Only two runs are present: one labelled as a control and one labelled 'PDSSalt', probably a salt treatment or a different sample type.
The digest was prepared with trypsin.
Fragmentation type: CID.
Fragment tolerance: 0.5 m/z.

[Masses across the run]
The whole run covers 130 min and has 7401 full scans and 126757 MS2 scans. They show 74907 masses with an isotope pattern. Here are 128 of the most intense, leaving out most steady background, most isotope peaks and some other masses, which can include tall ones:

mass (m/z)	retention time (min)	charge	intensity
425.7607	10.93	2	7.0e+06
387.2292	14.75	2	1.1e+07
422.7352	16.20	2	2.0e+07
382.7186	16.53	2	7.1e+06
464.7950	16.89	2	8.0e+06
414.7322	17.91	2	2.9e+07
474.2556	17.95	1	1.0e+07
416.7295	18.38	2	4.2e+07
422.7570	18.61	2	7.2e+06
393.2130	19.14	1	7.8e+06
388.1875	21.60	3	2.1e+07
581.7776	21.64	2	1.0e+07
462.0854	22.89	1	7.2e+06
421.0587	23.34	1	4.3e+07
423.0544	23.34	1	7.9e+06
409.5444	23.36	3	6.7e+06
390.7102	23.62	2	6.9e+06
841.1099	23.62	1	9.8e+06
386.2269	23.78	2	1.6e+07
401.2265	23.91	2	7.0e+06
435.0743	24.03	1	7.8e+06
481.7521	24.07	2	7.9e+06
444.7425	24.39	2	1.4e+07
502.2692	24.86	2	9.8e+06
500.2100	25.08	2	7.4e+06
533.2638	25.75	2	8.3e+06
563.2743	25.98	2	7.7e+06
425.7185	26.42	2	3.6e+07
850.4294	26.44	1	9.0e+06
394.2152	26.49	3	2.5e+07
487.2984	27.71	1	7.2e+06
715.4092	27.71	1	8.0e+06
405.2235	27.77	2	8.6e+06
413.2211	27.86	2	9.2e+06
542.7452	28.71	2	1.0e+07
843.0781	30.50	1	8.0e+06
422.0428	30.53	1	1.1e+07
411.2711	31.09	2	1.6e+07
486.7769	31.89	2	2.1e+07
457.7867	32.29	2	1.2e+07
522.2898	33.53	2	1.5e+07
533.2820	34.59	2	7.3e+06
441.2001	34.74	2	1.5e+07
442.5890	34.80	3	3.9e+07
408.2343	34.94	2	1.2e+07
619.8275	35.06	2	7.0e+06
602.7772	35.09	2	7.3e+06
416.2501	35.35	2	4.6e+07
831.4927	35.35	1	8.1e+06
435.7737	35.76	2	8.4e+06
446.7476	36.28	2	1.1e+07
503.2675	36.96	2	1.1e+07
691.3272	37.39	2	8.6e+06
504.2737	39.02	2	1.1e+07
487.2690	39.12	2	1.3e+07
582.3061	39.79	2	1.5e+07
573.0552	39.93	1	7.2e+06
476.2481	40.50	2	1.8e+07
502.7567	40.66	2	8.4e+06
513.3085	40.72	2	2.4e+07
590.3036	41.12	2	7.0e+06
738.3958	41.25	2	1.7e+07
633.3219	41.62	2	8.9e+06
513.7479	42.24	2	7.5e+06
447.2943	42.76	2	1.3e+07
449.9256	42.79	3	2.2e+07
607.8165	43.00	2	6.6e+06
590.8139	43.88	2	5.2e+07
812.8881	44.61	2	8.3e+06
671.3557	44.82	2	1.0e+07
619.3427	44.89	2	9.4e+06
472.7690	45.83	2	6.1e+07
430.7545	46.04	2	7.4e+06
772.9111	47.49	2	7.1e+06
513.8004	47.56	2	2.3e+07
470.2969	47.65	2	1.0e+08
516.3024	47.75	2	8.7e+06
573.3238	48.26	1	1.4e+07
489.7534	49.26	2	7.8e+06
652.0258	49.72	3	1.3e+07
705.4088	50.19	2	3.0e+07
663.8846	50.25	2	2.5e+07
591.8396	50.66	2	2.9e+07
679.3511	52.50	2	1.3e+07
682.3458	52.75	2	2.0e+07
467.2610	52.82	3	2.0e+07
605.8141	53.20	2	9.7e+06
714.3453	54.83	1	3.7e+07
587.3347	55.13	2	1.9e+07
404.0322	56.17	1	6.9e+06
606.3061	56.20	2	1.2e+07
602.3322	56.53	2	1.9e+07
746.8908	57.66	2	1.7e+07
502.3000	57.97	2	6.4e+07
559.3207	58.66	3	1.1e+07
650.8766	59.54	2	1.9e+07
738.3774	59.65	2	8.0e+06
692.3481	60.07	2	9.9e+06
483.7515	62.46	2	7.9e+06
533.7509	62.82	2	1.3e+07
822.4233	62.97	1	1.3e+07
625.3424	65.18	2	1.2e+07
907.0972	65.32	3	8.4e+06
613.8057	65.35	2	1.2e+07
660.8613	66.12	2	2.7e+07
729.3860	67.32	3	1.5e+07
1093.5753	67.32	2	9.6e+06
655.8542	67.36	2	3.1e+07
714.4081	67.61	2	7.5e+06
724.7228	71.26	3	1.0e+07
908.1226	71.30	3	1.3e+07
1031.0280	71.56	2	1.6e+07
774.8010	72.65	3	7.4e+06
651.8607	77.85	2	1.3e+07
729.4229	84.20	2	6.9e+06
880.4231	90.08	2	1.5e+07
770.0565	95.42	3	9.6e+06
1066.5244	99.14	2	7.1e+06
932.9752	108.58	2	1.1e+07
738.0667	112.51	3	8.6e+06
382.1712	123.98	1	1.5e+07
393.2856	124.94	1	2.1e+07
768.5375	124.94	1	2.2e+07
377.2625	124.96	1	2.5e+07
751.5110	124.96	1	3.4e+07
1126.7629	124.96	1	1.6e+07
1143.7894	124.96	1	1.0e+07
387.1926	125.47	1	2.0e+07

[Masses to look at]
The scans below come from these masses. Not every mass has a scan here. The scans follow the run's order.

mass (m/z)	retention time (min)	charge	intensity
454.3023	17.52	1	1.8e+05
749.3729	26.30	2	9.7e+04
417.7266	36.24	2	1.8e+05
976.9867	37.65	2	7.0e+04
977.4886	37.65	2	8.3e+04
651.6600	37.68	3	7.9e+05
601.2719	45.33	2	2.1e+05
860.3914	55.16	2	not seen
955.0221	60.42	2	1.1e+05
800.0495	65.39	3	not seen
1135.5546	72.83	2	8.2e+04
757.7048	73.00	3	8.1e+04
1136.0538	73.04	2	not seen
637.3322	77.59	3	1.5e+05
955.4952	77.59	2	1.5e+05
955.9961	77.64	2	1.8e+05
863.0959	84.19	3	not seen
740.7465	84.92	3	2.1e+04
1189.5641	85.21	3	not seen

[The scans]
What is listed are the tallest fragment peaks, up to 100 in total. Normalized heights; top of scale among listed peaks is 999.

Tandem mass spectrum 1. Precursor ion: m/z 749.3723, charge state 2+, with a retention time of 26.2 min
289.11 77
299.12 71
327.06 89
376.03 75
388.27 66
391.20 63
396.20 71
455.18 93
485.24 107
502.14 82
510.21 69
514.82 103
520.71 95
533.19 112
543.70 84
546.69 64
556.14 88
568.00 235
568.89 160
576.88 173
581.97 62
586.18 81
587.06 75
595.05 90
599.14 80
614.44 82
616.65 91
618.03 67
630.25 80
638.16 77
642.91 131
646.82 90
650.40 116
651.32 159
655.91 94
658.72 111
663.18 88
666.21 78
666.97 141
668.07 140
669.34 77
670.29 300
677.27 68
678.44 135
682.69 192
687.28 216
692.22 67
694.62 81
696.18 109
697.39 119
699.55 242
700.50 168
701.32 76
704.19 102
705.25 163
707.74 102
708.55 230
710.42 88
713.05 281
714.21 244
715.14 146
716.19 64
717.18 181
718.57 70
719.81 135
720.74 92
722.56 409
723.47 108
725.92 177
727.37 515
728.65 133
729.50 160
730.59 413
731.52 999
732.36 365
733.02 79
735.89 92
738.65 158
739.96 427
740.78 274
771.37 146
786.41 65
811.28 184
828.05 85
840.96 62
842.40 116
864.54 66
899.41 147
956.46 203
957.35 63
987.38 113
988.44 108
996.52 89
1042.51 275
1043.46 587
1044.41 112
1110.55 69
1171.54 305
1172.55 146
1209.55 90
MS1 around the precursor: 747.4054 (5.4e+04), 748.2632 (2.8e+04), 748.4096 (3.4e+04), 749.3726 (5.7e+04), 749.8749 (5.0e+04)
Top hit: AAAIQSGGDGPANVNR
Match confidence: 99%
Could also be: none in contention
Peak annotations: {"y2": 289.11, "a4": 299.12, "b4": 327.06, "y3": 388.27, "b5": 455.18, "y4-17": 485.24, "y4": 502.14, "y13^2": 642.91, "y14-18^2": 669.34, "y6": 670.29, "y14^2": 678.44, "y7": 727.37, "precursor-18^2": 739.96, "b9": 771.37, "y8": 842.40, "y9": 899.41, "y10": 956.46, "y10 M+1": 957.35, "b12": 996.52, "y11": 1043.46, "y11 M+1": 1044.41, "b13": 1110.55, "y12": 1171.54, "y12 M+1": 1172.55, "b14": 1209.55}

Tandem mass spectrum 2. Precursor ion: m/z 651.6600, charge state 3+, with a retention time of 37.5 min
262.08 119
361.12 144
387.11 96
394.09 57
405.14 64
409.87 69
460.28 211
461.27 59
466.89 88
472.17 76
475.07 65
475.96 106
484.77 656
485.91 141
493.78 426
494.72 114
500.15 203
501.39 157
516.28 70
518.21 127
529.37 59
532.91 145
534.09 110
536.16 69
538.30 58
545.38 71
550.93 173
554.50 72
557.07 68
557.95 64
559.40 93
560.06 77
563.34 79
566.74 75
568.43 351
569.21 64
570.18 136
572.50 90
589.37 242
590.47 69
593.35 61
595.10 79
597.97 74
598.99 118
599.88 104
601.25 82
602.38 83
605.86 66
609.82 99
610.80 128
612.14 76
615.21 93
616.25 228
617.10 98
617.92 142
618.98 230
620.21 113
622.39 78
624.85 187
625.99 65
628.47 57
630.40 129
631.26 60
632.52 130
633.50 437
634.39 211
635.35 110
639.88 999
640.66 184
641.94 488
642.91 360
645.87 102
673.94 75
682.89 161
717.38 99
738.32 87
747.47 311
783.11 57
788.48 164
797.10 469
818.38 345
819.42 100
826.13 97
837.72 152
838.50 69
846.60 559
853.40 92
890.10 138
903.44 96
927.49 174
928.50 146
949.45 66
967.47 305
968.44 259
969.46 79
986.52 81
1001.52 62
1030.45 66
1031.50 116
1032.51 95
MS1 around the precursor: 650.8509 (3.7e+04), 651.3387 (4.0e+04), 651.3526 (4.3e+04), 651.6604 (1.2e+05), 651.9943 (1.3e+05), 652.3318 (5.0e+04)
Top hit: ATEHVDVTNPATQEVVSR
Match confidence: 99%
Could also be: none in contention
Peak annotations: {"y2": 262.08, "y3": 361.12, "y4": 460.28, "y4 M+1": 461.27, "y9^2": 493.78, "b10^2": 532.91, "b5": 538.30, "y10^2": 550.93, "b11^2": 568.43, "y5": 589.37, "y5 M+1": 590.47, "y11^2": 601.25, "b12^2": 618.98, "precursor-18^3": 645.87, "b13^2": 682.89, "y6": 717.38, "b14^2": 747.47, "b15^2": 797.10, "y7": 818.38, "y7 M+1": 819.42, "b16^2": 846.60, "b8": 853.40, "b17^2": 890.10, "b9-18": 949.45, "b9": 967.47, "y9": 986.52}

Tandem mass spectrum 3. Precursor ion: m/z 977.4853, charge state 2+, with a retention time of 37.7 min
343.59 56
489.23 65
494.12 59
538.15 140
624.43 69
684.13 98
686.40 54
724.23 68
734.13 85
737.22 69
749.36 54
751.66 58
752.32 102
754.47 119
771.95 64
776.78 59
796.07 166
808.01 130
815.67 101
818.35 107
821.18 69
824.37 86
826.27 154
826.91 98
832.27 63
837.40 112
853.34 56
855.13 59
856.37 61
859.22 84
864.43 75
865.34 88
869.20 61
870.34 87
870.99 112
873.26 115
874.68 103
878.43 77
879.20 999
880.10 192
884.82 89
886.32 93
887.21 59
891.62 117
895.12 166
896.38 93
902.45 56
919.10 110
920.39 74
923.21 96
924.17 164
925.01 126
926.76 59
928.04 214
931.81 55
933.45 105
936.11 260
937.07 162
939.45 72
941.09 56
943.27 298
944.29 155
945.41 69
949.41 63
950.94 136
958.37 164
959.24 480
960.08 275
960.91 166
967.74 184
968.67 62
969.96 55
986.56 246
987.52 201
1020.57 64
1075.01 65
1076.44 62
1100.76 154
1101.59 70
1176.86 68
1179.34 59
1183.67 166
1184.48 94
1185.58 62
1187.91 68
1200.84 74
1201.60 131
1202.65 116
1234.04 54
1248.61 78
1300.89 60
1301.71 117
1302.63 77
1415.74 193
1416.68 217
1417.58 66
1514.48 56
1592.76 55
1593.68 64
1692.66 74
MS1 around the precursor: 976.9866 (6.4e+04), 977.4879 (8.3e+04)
Top hit: ATEHVDVTNPATQEVVSR as its M+1 isotope
Match confidence: 99%
Could also be: none in contention
Peak annotations: {"b5": 538.15, "b7": 752.32, "y7": 818.35, "b8": 853.34, "a9": 939.45, "b9-18": 949.41, "y9": 986.56, "y10": 1100.76, "y10 M+1": 1101.59, "y11-18": 1183.67, "y11-18 M+1": 1184.48, "y11": 1201.60, "y11 M+1": 1202.65, "y12": 1300.89, "y13": 1415.74, "b15": 1592.76, "b15 M+1": 1593.68}

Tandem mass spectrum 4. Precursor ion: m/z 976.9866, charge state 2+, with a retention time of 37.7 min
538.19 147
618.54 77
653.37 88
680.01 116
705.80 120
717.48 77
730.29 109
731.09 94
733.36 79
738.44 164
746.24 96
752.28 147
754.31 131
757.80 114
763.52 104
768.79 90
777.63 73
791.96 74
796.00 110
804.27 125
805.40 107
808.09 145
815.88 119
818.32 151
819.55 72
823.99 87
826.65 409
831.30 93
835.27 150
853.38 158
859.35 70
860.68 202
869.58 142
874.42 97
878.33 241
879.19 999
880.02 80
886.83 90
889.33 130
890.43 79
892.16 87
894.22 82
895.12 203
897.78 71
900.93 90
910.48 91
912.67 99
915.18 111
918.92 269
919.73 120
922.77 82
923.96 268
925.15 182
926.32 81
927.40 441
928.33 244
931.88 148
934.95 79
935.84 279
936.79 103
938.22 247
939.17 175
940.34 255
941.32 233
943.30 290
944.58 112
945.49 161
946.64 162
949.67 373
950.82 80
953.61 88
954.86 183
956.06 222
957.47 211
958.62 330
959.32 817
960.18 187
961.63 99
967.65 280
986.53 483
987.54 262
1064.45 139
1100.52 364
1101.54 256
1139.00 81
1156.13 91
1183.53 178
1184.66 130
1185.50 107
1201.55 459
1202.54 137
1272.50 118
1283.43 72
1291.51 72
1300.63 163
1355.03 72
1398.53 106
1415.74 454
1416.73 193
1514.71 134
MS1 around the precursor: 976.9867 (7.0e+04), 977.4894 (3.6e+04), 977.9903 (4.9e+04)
The same neutral mass as scan 2, in a different charge state and at about the same time. Shared peaks include scan 2's b5, b8, y6, y7 and y9.
Top hit: ATEHVDVTNPATQEVVSR
Match confidence: 99%
Could also be: none in contention
Peak annotations: {"b5": 538.19, "b6": 653.37, "y6": 717.48, "b7": 752.28, "y7": 818.32, "y15^2": 826.65, "b8-18": 835.27, "b8": 853.38, "y8": 889.33, "y8 M+1": 890.43, "y9": 986.53, "y9 M+1": 987.54, "b10": 1064.45, "y10": 1100.52, "y10 M+1": 1101.54, "y11": 1201.55, "y11 M+1": 1202.54, "y12": 1300.63, "y13": 1415.74, "y13 M+1": 1416.73, "y14": 1514.71}

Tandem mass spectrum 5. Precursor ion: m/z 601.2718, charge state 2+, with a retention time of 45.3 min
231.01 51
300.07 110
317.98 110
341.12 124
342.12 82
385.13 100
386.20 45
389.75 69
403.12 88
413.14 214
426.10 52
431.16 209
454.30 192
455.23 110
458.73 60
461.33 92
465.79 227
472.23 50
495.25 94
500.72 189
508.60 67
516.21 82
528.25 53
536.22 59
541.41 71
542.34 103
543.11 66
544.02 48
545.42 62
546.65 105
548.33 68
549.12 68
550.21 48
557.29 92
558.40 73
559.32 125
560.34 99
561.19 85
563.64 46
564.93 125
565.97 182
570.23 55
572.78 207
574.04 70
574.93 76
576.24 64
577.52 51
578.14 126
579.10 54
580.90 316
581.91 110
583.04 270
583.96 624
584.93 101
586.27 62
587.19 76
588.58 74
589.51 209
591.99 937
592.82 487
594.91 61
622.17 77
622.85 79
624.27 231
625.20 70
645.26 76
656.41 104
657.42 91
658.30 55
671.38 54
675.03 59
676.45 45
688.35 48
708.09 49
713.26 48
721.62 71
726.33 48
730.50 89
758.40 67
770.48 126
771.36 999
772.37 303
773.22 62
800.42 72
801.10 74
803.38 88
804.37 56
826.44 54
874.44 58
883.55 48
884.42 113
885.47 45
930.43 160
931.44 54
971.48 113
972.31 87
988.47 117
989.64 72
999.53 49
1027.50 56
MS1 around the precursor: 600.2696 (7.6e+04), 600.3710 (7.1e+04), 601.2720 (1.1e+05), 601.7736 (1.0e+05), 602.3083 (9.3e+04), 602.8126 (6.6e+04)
Top hit: DDSIFYNEAK
Match confidence: 90%
Could also be: none in contention
Peak annotations: {"b2": 231.01, "b3-18": 300.07, "b3": 317.98, "a4": 403.12, "b4-18": 413.14, "b4": 431.16, "y4": 461.33, "b5": 578.14, "b5 M+1": 579.10, "precursor-18^2": 591.99, "y5": 624.27, "y5 M+1": 625.20, "a6": 713.26, "y6": 771.36, "y6 M+1": 772.37, "y7": 884.42, "y7 M+1": 885.47, "y8": 971.48, "y8 M+1": 972.31}

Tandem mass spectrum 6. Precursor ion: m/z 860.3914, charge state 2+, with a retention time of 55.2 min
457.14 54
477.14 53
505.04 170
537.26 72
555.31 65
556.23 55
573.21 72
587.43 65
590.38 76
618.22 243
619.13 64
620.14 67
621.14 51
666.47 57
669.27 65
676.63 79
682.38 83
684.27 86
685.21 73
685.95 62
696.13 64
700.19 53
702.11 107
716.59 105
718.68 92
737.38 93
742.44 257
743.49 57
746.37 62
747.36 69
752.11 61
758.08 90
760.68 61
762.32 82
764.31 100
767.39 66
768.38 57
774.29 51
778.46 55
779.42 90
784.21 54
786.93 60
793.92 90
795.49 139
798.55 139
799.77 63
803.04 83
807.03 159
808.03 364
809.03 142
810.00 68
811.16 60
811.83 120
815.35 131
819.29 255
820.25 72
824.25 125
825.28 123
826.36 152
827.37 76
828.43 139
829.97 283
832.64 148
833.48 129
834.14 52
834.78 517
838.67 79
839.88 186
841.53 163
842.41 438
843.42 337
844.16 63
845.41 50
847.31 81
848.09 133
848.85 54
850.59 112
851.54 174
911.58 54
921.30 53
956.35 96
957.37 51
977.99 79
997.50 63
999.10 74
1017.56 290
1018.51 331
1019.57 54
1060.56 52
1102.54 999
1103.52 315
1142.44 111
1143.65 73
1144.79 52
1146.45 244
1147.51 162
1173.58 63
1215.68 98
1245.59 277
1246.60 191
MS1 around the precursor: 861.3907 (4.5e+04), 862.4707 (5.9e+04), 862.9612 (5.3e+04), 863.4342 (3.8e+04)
Top hit: DMEEIPAAVTDASENK
Match confidence: 90%
Could also be: none in contention
Peak annotations: {"b4": 505.04, "a5": 590.38, "b5": 618.22, "b5 M+1": 619.13, "y14^2": 737.38, "y7-18": 746.37, "y7-17": 747.36, "y7": 764.31, "y15^2": 803.04, "precursor-18^2": 851.54, "b9": 956.35, "b9 M+1": 957.37, "y11": 1102.54, "y11 M+1": 1103.52, "y12": 1215.68}

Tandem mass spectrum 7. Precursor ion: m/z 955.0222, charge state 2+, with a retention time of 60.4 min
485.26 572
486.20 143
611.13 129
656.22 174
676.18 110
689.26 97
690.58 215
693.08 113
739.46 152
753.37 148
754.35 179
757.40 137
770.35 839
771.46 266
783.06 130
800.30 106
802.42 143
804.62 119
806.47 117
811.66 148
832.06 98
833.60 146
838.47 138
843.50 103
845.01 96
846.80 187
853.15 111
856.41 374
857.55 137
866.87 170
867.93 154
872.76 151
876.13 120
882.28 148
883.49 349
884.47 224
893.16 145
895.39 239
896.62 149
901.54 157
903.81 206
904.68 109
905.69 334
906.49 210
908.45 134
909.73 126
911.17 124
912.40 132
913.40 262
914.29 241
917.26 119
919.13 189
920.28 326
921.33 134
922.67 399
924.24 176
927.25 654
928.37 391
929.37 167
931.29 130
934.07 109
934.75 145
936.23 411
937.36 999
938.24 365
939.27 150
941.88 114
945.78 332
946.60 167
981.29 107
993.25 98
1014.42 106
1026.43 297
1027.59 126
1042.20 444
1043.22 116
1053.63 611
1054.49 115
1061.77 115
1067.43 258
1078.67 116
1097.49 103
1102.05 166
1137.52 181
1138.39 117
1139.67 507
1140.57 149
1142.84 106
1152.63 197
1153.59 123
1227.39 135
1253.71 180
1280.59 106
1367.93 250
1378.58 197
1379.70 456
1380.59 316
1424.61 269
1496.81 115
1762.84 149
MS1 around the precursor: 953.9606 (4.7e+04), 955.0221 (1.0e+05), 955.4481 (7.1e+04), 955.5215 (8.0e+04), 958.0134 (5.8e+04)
Top hit: LEGIESQVVALNGNPQLK
Match confidence: 99%
Could also be: none in contention
Peak annotations: {"y4": 485.26, "y4 M+1": 486.20, "y6": 656.22, "y7-17": 753.37, "b7": 757.40, "y7": 770.35, "y7 M+1": 771.46, "b8-18": 838.47, "b8": 856.41, "b8 M+1": 857.55, "y8": 883.49, "y8 M+1": 884.47, "precursor-18^2": 945.78, "b10": 1026.43, "b10 M+1": 1027.59, "y10": 1053.63, "y10 M+1": 1054.49, "b11": 1139.67, "b11 M+1": 1140.57, "y11": 1152.63, "y11 M+1": 1153.59, "b12": 1253.71, "y12": 1280.59, "y14": 1496.81, "b17": 1762.84}

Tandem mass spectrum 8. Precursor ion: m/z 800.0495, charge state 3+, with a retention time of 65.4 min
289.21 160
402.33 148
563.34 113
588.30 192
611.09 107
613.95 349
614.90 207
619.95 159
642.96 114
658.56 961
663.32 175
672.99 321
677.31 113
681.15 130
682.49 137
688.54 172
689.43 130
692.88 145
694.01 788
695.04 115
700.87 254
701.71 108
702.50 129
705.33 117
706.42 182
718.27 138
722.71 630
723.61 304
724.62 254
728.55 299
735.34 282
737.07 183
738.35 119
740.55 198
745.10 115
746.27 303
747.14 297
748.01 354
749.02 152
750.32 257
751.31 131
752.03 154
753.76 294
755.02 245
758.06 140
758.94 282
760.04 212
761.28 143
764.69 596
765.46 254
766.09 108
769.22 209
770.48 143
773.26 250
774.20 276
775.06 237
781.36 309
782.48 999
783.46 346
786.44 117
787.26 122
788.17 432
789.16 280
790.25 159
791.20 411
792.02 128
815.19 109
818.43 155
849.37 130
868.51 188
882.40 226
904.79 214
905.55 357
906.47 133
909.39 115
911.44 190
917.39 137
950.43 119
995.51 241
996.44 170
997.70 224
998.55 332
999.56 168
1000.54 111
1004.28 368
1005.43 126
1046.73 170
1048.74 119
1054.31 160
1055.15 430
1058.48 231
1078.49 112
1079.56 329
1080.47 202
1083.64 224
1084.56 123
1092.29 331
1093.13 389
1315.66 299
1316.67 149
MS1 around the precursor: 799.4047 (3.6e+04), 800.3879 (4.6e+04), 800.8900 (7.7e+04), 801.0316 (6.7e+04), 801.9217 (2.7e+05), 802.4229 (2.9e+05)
Top hit: AAAPAGSGGELLYC[+57.0215]GATNFDAINR as its M+2 isotope
Match confidence: 90%
Could also be: none in contention
Peak annotations: {"y2": 289.21, "y3": 402.33, "y5": 588.30, "b15^2": 688.54, "y6": 735.34, "y13^2": 758.06, "b10": 769.22, "y7": 849.37, "b11": 882.40, "y8": 950.43, "b12": 995.51, "b12 M+1": 996.44, "y10": 1078.49, "y21^2": 1092.29}

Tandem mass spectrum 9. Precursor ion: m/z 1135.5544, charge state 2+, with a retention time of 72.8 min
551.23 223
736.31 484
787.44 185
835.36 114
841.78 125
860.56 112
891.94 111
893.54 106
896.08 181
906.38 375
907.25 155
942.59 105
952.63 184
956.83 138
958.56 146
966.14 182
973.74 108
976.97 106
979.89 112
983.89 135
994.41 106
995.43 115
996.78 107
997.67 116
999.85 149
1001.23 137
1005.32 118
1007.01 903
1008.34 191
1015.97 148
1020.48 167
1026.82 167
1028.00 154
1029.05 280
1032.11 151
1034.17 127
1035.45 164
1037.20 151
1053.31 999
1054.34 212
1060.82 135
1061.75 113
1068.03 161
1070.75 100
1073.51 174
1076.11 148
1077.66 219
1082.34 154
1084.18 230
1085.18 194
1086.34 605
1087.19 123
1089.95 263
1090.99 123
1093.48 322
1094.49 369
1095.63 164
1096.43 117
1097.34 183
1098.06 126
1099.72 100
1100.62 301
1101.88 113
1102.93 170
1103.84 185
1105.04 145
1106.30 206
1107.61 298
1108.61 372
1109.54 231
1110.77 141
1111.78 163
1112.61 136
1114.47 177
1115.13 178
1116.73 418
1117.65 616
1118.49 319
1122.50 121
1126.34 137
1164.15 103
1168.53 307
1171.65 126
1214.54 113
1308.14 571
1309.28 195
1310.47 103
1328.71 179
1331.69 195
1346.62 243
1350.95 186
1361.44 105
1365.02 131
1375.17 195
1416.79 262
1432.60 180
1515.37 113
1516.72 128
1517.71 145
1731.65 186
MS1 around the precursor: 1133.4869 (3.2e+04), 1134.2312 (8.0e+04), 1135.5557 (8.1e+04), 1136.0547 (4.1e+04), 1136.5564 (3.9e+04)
Top hit: ASVPALGLETYYVAVGQDC[+57.0215]EK
Match confidence: 99%
Could also be: none in contention
Peak annotations: {"y4": 551.23, "y6": 736.31, "y7": 835.36, "y8": 906.38, "y8 M+1": 907.25, "y17^2": 958.56, "y9": 1005.32, "y18^2": 1007.01, "y10": 1168.53, "y11": 1331.69, "b13-18": 1346.62, "y12": 1432.60, "b15-18": 1516.72, "y15": 1731.65}

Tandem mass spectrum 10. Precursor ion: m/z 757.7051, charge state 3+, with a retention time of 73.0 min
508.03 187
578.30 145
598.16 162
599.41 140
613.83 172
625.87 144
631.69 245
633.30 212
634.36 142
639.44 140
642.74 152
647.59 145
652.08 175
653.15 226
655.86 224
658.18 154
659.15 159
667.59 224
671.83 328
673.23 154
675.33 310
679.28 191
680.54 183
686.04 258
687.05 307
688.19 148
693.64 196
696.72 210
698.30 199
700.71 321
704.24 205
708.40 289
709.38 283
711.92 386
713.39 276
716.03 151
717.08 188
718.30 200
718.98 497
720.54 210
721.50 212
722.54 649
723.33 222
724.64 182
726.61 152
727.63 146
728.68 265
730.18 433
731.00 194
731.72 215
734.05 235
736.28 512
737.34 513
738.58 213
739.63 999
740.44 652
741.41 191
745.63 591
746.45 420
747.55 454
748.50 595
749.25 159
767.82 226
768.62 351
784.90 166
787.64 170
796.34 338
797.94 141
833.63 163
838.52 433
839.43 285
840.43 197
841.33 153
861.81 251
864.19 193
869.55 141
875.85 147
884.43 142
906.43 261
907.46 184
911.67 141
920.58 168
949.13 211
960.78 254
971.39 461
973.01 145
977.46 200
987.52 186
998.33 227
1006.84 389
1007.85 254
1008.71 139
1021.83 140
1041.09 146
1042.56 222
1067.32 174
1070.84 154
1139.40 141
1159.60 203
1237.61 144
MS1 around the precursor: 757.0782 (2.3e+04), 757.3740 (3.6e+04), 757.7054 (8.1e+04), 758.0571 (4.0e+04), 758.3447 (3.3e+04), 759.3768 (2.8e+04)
Top hit: ASVPALGLETYYVAVGQDC[+57.0215]EK as its M+1 isotope
Match confidence: 55%
Could also be: anything else 45%
Peak annotations: {"b12^2": 633.30, "y5": 679.28, "y12^2": 717.08, "y6-18 or b14^2": 718.30, "y6": 736.28, "b16^2": 796.34, "y8": 906.43, "y8 M+1": 907.46, "y18^2": 1006.84}

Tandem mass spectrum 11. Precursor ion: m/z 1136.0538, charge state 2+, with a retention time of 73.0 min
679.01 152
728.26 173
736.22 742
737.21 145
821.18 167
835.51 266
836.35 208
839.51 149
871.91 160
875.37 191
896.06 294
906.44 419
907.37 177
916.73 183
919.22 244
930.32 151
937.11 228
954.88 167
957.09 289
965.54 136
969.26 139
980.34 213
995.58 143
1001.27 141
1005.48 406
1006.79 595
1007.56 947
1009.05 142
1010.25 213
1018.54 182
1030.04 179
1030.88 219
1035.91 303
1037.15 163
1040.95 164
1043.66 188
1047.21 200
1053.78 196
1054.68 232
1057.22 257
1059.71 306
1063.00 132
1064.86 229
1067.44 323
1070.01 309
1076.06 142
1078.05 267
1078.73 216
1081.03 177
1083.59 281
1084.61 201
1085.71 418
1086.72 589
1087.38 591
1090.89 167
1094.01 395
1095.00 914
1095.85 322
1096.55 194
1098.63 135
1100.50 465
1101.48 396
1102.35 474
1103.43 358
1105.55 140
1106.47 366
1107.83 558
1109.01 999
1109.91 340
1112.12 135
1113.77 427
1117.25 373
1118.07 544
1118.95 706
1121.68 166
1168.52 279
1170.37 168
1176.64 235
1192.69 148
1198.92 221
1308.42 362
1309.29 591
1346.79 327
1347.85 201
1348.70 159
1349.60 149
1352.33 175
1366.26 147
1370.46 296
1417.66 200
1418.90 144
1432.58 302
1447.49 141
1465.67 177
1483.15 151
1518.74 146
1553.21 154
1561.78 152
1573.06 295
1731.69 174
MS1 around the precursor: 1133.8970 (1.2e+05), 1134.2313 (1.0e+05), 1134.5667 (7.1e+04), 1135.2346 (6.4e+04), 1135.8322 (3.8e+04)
Top hit: ASVPALGLETYYVAVGQDC[+57.0215]EK as its M+1 isotope
Match confidence: 90%
Could also be: none in contention
Peak annotations: {"y6": 736.22, "y6 M+1": 737.21, "y7": 835.51, "y8": 906.44, "y8 M+1": 907.37, "y9": 1005.48, "y10": 1168.52, "b14-18": 1417.66, "y12": 1432.58, "y13": 1561.78, "y15": 1731.69}

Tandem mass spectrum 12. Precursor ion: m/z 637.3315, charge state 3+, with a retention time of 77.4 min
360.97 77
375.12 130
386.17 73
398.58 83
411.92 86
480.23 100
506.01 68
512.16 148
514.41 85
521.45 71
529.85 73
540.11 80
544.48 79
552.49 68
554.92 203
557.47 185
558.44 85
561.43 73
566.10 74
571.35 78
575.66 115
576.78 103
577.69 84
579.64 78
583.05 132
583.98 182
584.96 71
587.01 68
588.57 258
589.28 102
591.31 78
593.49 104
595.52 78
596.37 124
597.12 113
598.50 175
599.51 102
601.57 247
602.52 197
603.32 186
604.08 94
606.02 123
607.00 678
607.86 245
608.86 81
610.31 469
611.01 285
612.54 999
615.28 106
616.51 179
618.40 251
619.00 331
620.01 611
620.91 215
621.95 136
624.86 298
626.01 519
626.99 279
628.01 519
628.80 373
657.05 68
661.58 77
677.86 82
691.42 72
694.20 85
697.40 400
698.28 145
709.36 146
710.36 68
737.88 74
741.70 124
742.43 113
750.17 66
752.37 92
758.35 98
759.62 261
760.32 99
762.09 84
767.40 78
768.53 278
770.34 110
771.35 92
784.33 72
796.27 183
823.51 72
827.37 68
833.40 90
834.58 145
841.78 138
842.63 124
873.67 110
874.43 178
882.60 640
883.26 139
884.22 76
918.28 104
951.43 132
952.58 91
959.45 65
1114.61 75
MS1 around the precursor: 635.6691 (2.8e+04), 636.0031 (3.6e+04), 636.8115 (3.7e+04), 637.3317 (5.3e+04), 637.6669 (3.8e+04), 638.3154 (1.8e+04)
Top hit: INSLPLAIEYVANHPMAG
Match confidence: 99%
Could also be: none in contention
Peak annotations: {"y4": 375.12, "y9^2": 480.23, "y5": 512.16, "b11^2": 607.00, "y6": 626.01, "y6 M+1": 626.99, "y7": 697.40, "y7 M+1": 698.28, "b7": 709.36, "b7 M+1": 710.36, "y14^2": 741.70, "b14^2": 768.53, "y8": 796.27, "y16^2": 841.78, "b16^2": 882.60, "b9": 951.43, "b9 M+1": 952.58, "y9": 959.45, "b10": 1114.61}

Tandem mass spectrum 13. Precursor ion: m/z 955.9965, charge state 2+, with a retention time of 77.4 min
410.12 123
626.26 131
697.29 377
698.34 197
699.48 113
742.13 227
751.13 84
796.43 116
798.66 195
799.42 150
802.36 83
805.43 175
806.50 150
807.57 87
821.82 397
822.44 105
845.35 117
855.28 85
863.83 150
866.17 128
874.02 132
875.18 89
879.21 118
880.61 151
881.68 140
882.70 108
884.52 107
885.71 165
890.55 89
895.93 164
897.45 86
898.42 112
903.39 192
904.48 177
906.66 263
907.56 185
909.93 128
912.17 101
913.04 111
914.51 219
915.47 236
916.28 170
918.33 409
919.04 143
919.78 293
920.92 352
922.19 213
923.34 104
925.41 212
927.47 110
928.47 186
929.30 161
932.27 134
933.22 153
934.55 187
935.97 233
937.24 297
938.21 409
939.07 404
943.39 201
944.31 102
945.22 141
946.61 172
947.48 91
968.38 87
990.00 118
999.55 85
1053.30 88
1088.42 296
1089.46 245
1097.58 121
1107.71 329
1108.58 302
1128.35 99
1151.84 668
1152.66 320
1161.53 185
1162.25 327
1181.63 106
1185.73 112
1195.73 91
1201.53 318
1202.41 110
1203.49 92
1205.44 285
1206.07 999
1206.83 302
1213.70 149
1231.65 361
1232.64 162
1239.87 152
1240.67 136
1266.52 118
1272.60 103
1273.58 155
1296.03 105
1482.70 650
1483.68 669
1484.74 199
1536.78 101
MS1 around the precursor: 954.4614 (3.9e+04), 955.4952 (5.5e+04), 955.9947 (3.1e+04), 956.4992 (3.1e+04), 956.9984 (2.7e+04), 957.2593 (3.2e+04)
Top hit: INSLPLAIEYVANHPMAG as its M+1 isotope
Match confidence: 98%
Could also be: none in contention
Peak annotations: {"b4-18": 410.12, "y6": 626.26, "y7": 697.29, "y7 M+1": 698.34, "y8": 796.43, "b8-17": 805.43, "b8": 822.44, "b9-17": 934.55, "precursor-18^2": 946.61, "y10": 1088.42, "y10 M+1": 1089.46, "b10-17": 1097.58, "b11-18": 1195.73, "y11": 1201.53, "y11 M+1": 1202.41, "b11": 1213.70, "y12": 1272.60, "y14": 1482.70, "y14 M+1": 1483.68}

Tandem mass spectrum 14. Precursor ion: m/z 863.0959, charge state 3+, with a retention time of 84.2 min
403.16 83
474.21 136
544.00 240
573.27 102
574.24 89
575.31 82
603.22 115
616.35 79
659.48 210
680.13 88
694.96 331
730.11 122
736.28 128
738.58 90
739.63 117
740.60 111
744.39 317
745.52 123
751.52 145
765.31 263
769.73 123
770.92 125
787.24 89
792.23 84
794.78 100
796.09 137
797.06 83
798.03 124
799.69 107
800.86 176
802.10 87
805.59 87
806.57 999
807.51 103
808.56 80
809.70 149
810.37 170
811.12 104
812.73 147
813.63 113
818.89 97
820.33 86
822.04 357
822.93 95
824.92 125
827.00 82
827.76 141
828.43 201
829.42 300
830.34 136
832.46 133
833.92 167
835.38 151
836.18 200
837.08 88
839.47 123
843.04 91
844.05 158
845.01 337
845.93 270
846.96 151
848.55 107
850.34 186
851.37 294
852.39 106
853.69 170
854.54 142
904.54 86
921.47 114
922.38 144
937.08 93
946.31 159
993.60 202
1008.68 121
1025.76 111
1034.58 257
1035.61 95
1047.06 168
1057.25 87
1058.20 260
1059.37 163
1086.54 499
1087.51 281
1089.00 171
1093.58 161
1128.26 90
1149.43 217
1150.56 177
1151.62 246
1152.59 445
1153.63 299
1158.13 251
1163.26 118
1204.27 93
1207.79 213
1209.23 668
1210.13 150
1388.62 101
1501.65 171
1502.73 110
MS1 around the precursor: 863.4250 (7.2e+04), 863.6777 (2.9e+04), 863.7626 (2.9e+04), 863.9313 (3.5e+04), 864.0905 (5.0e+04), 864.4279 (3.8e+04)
Top hit: VADLEGEDFDLIALPGGMPGSTNLR
Match confidence: 90%
Could also be: none in contention
Peak annotations: {"b12^2": 659.48, "b13^2": 694.96, "y7": 744.39, "y7 M+1": 745.52, "b14^2": 751.52, "y16^2": 806.57, "b16^2": 828.43, "b8": 829.42, "b8 M+1": 830.34, "b18^2": 922.38, "y11": 1086.54, "y11 M+1": 1087.51, "b22^2": 1093.58, "y22^2": 1151.62, "y23^2": 1209.23, "b13": 1388.62, "b14": 1501.65, "b14 M+1": 1502.73}

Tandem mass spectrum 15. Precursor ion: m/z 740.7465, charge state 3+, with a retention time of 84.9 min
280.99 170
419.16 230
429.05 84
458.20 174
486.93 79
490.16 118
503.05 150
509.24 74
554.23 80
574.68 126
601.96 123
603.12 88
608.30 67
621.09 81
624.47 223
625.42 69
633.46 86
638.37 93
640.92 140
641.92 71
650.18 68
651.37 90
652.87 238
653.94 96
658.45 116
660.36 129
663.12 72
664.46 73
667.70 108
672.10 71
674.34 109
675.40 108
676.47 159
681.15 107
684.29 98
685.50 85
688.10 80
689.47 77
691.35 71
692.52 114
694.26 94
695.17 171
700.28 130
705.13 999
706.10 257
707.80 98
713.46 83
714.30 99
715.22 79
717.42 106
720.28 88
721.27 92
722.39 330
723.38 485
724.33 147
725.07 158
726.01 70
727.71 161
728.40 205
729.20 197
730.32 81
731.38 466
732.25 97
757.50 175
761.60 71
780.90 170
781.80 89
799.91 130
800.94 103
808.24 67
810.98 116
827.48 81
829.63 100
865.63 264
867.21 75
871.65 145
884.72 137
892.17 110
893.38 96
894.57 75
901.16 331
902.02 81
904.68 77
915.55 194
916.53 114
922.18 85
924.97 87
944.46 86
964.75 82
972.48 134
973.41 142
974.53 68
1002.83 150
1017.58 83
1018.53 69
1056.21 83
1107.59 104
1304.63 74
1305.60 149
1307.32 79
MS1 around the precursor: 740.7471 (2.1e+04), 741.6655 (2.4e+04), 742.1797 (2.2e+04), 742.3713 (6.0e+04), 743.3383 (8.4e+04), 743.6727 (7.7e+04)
Top hit: LPADPTVPIIMVGPGTGLAPFR as its M+1 isotope
Match confidence: 90%
Could also be: none in contention
Peak annotations: {"y3": 419.16, "y10^2": 486.93, "y4": 490.16, "y12^2": 601.96, "b12^2": 624.47, "b13^2": 652.87, "y13^2": 658.45, "y6": 660.36, "b7": 694.26, "y7": 761.60, "b18^2": 865.63, "b19^2": 901.16, "b9": 904.68, "y9": 915.55, "y9 M+1": 916.53, "y10": 972.48, "b10": 1017.58, "b10 M+1": 1018.53, "b13": 1304.63}

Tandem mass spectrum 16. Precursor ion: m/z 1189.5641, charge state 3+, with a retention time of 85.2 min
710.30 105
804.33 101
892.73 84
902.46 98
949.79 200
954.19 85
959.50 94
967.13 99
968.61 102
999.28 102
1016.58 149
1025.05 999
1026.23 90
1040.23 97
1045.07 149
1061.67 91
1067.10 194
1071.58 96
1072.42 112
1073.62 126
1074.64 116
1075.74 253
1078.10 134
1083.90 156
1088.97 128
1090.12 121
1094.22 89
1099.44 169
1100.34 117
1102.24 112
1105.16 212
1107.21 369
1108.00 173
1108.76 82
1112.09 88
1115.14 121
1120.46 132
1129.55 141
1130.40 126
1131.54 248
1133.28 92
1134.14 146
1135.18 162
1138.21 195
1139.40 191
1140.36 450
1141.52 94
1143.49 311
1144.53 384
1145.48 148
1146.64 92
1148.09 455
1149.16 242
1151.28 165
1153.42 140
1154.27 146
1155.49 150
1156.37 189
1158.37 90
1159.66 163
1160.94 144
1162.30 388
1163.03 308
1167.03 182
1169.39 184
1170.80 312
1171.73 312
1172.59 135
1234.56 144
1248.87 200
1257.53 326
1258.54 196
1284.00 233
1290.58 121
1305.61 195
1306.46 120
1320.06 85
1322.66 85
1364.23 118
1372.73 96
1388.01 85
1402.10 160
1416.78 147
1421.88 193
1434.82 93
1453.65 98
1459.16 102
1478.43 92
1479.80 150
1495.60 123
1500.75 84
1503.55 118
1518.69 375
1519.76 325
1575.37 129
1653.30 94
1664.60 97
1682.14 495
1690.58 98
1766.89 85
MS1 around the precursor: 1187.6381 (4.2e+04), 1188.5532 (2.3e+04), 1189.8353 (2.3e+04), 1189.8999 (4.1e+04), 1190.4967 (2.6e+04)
Top hit: VPDTPFDEVAYANVPTTSYELPDGQTIEVGADR
Match confidence: 90%
Could also be: none in contention
Peak annotations: {"y19^2": 1025.05, "b10": 1071.58, "y21^2": 1131.54, "b21^2": 1155.49, "y22^2": 1167.03, "b11": 1234.56, "y23^2": 1248.87, "y12": 1257.53, "y12 M+1": 1258.54, "b12": 1305.61, "b12 M+1": 1306.46, "b14": 1518.69, "b14 M+1": 1519.76, "b29^2": 1575.37}

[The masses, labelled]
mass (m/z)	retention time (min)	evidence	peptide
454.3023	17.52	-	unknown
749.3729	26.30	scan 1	AAAIQSGGDGPANVNR
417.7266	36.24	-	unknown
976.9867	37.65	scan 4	ATEHVDVTNPATQEVVSR
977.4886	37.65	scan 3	ATEHVDVTNPATQEVVSR as its M+1 isotope
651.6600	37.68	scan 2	ATEHVDVTNPATQEVVSR
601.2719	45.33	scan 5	DDSIFYNEAK
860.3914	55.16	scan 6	DMEEIPAAVTDASENK
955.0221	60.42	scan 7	LEGIESQVVALNGNPQLK
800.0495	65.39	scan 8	AAAPAGSGGELLYC[+57.0215]GATNFDAINR as its M+2 isotope
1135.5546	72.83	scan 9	ASVPALGLETYYVAVGQDC[+57.0215]EK
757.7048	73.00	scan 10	ASVPALGLETYYVAVGQDC[+57.0215]EK as its M+1 isotope (uncertain)
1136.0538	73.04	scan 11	ASVPALGLETYYVAVGQDC[+57.0215]EK as its M+1 isotope
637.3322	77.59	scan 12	INSLPLAIEYVANHPMAG
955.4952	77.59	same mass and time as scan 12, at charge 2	INSLPLAIEYVANHPMAG
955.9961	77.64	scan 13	INSLPLAIEYVANHPMAG as its M+1 isotope
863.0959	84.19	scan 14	VADLEGEDFDLIALPGGMPGSTNLR
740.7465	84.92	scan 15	LPADPTVPIIMVGPGTGLAPFR as its M+1 isotope
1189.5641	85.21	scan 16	VPDTPFDEVAYANVPTTSYELPDGQTIEVGADR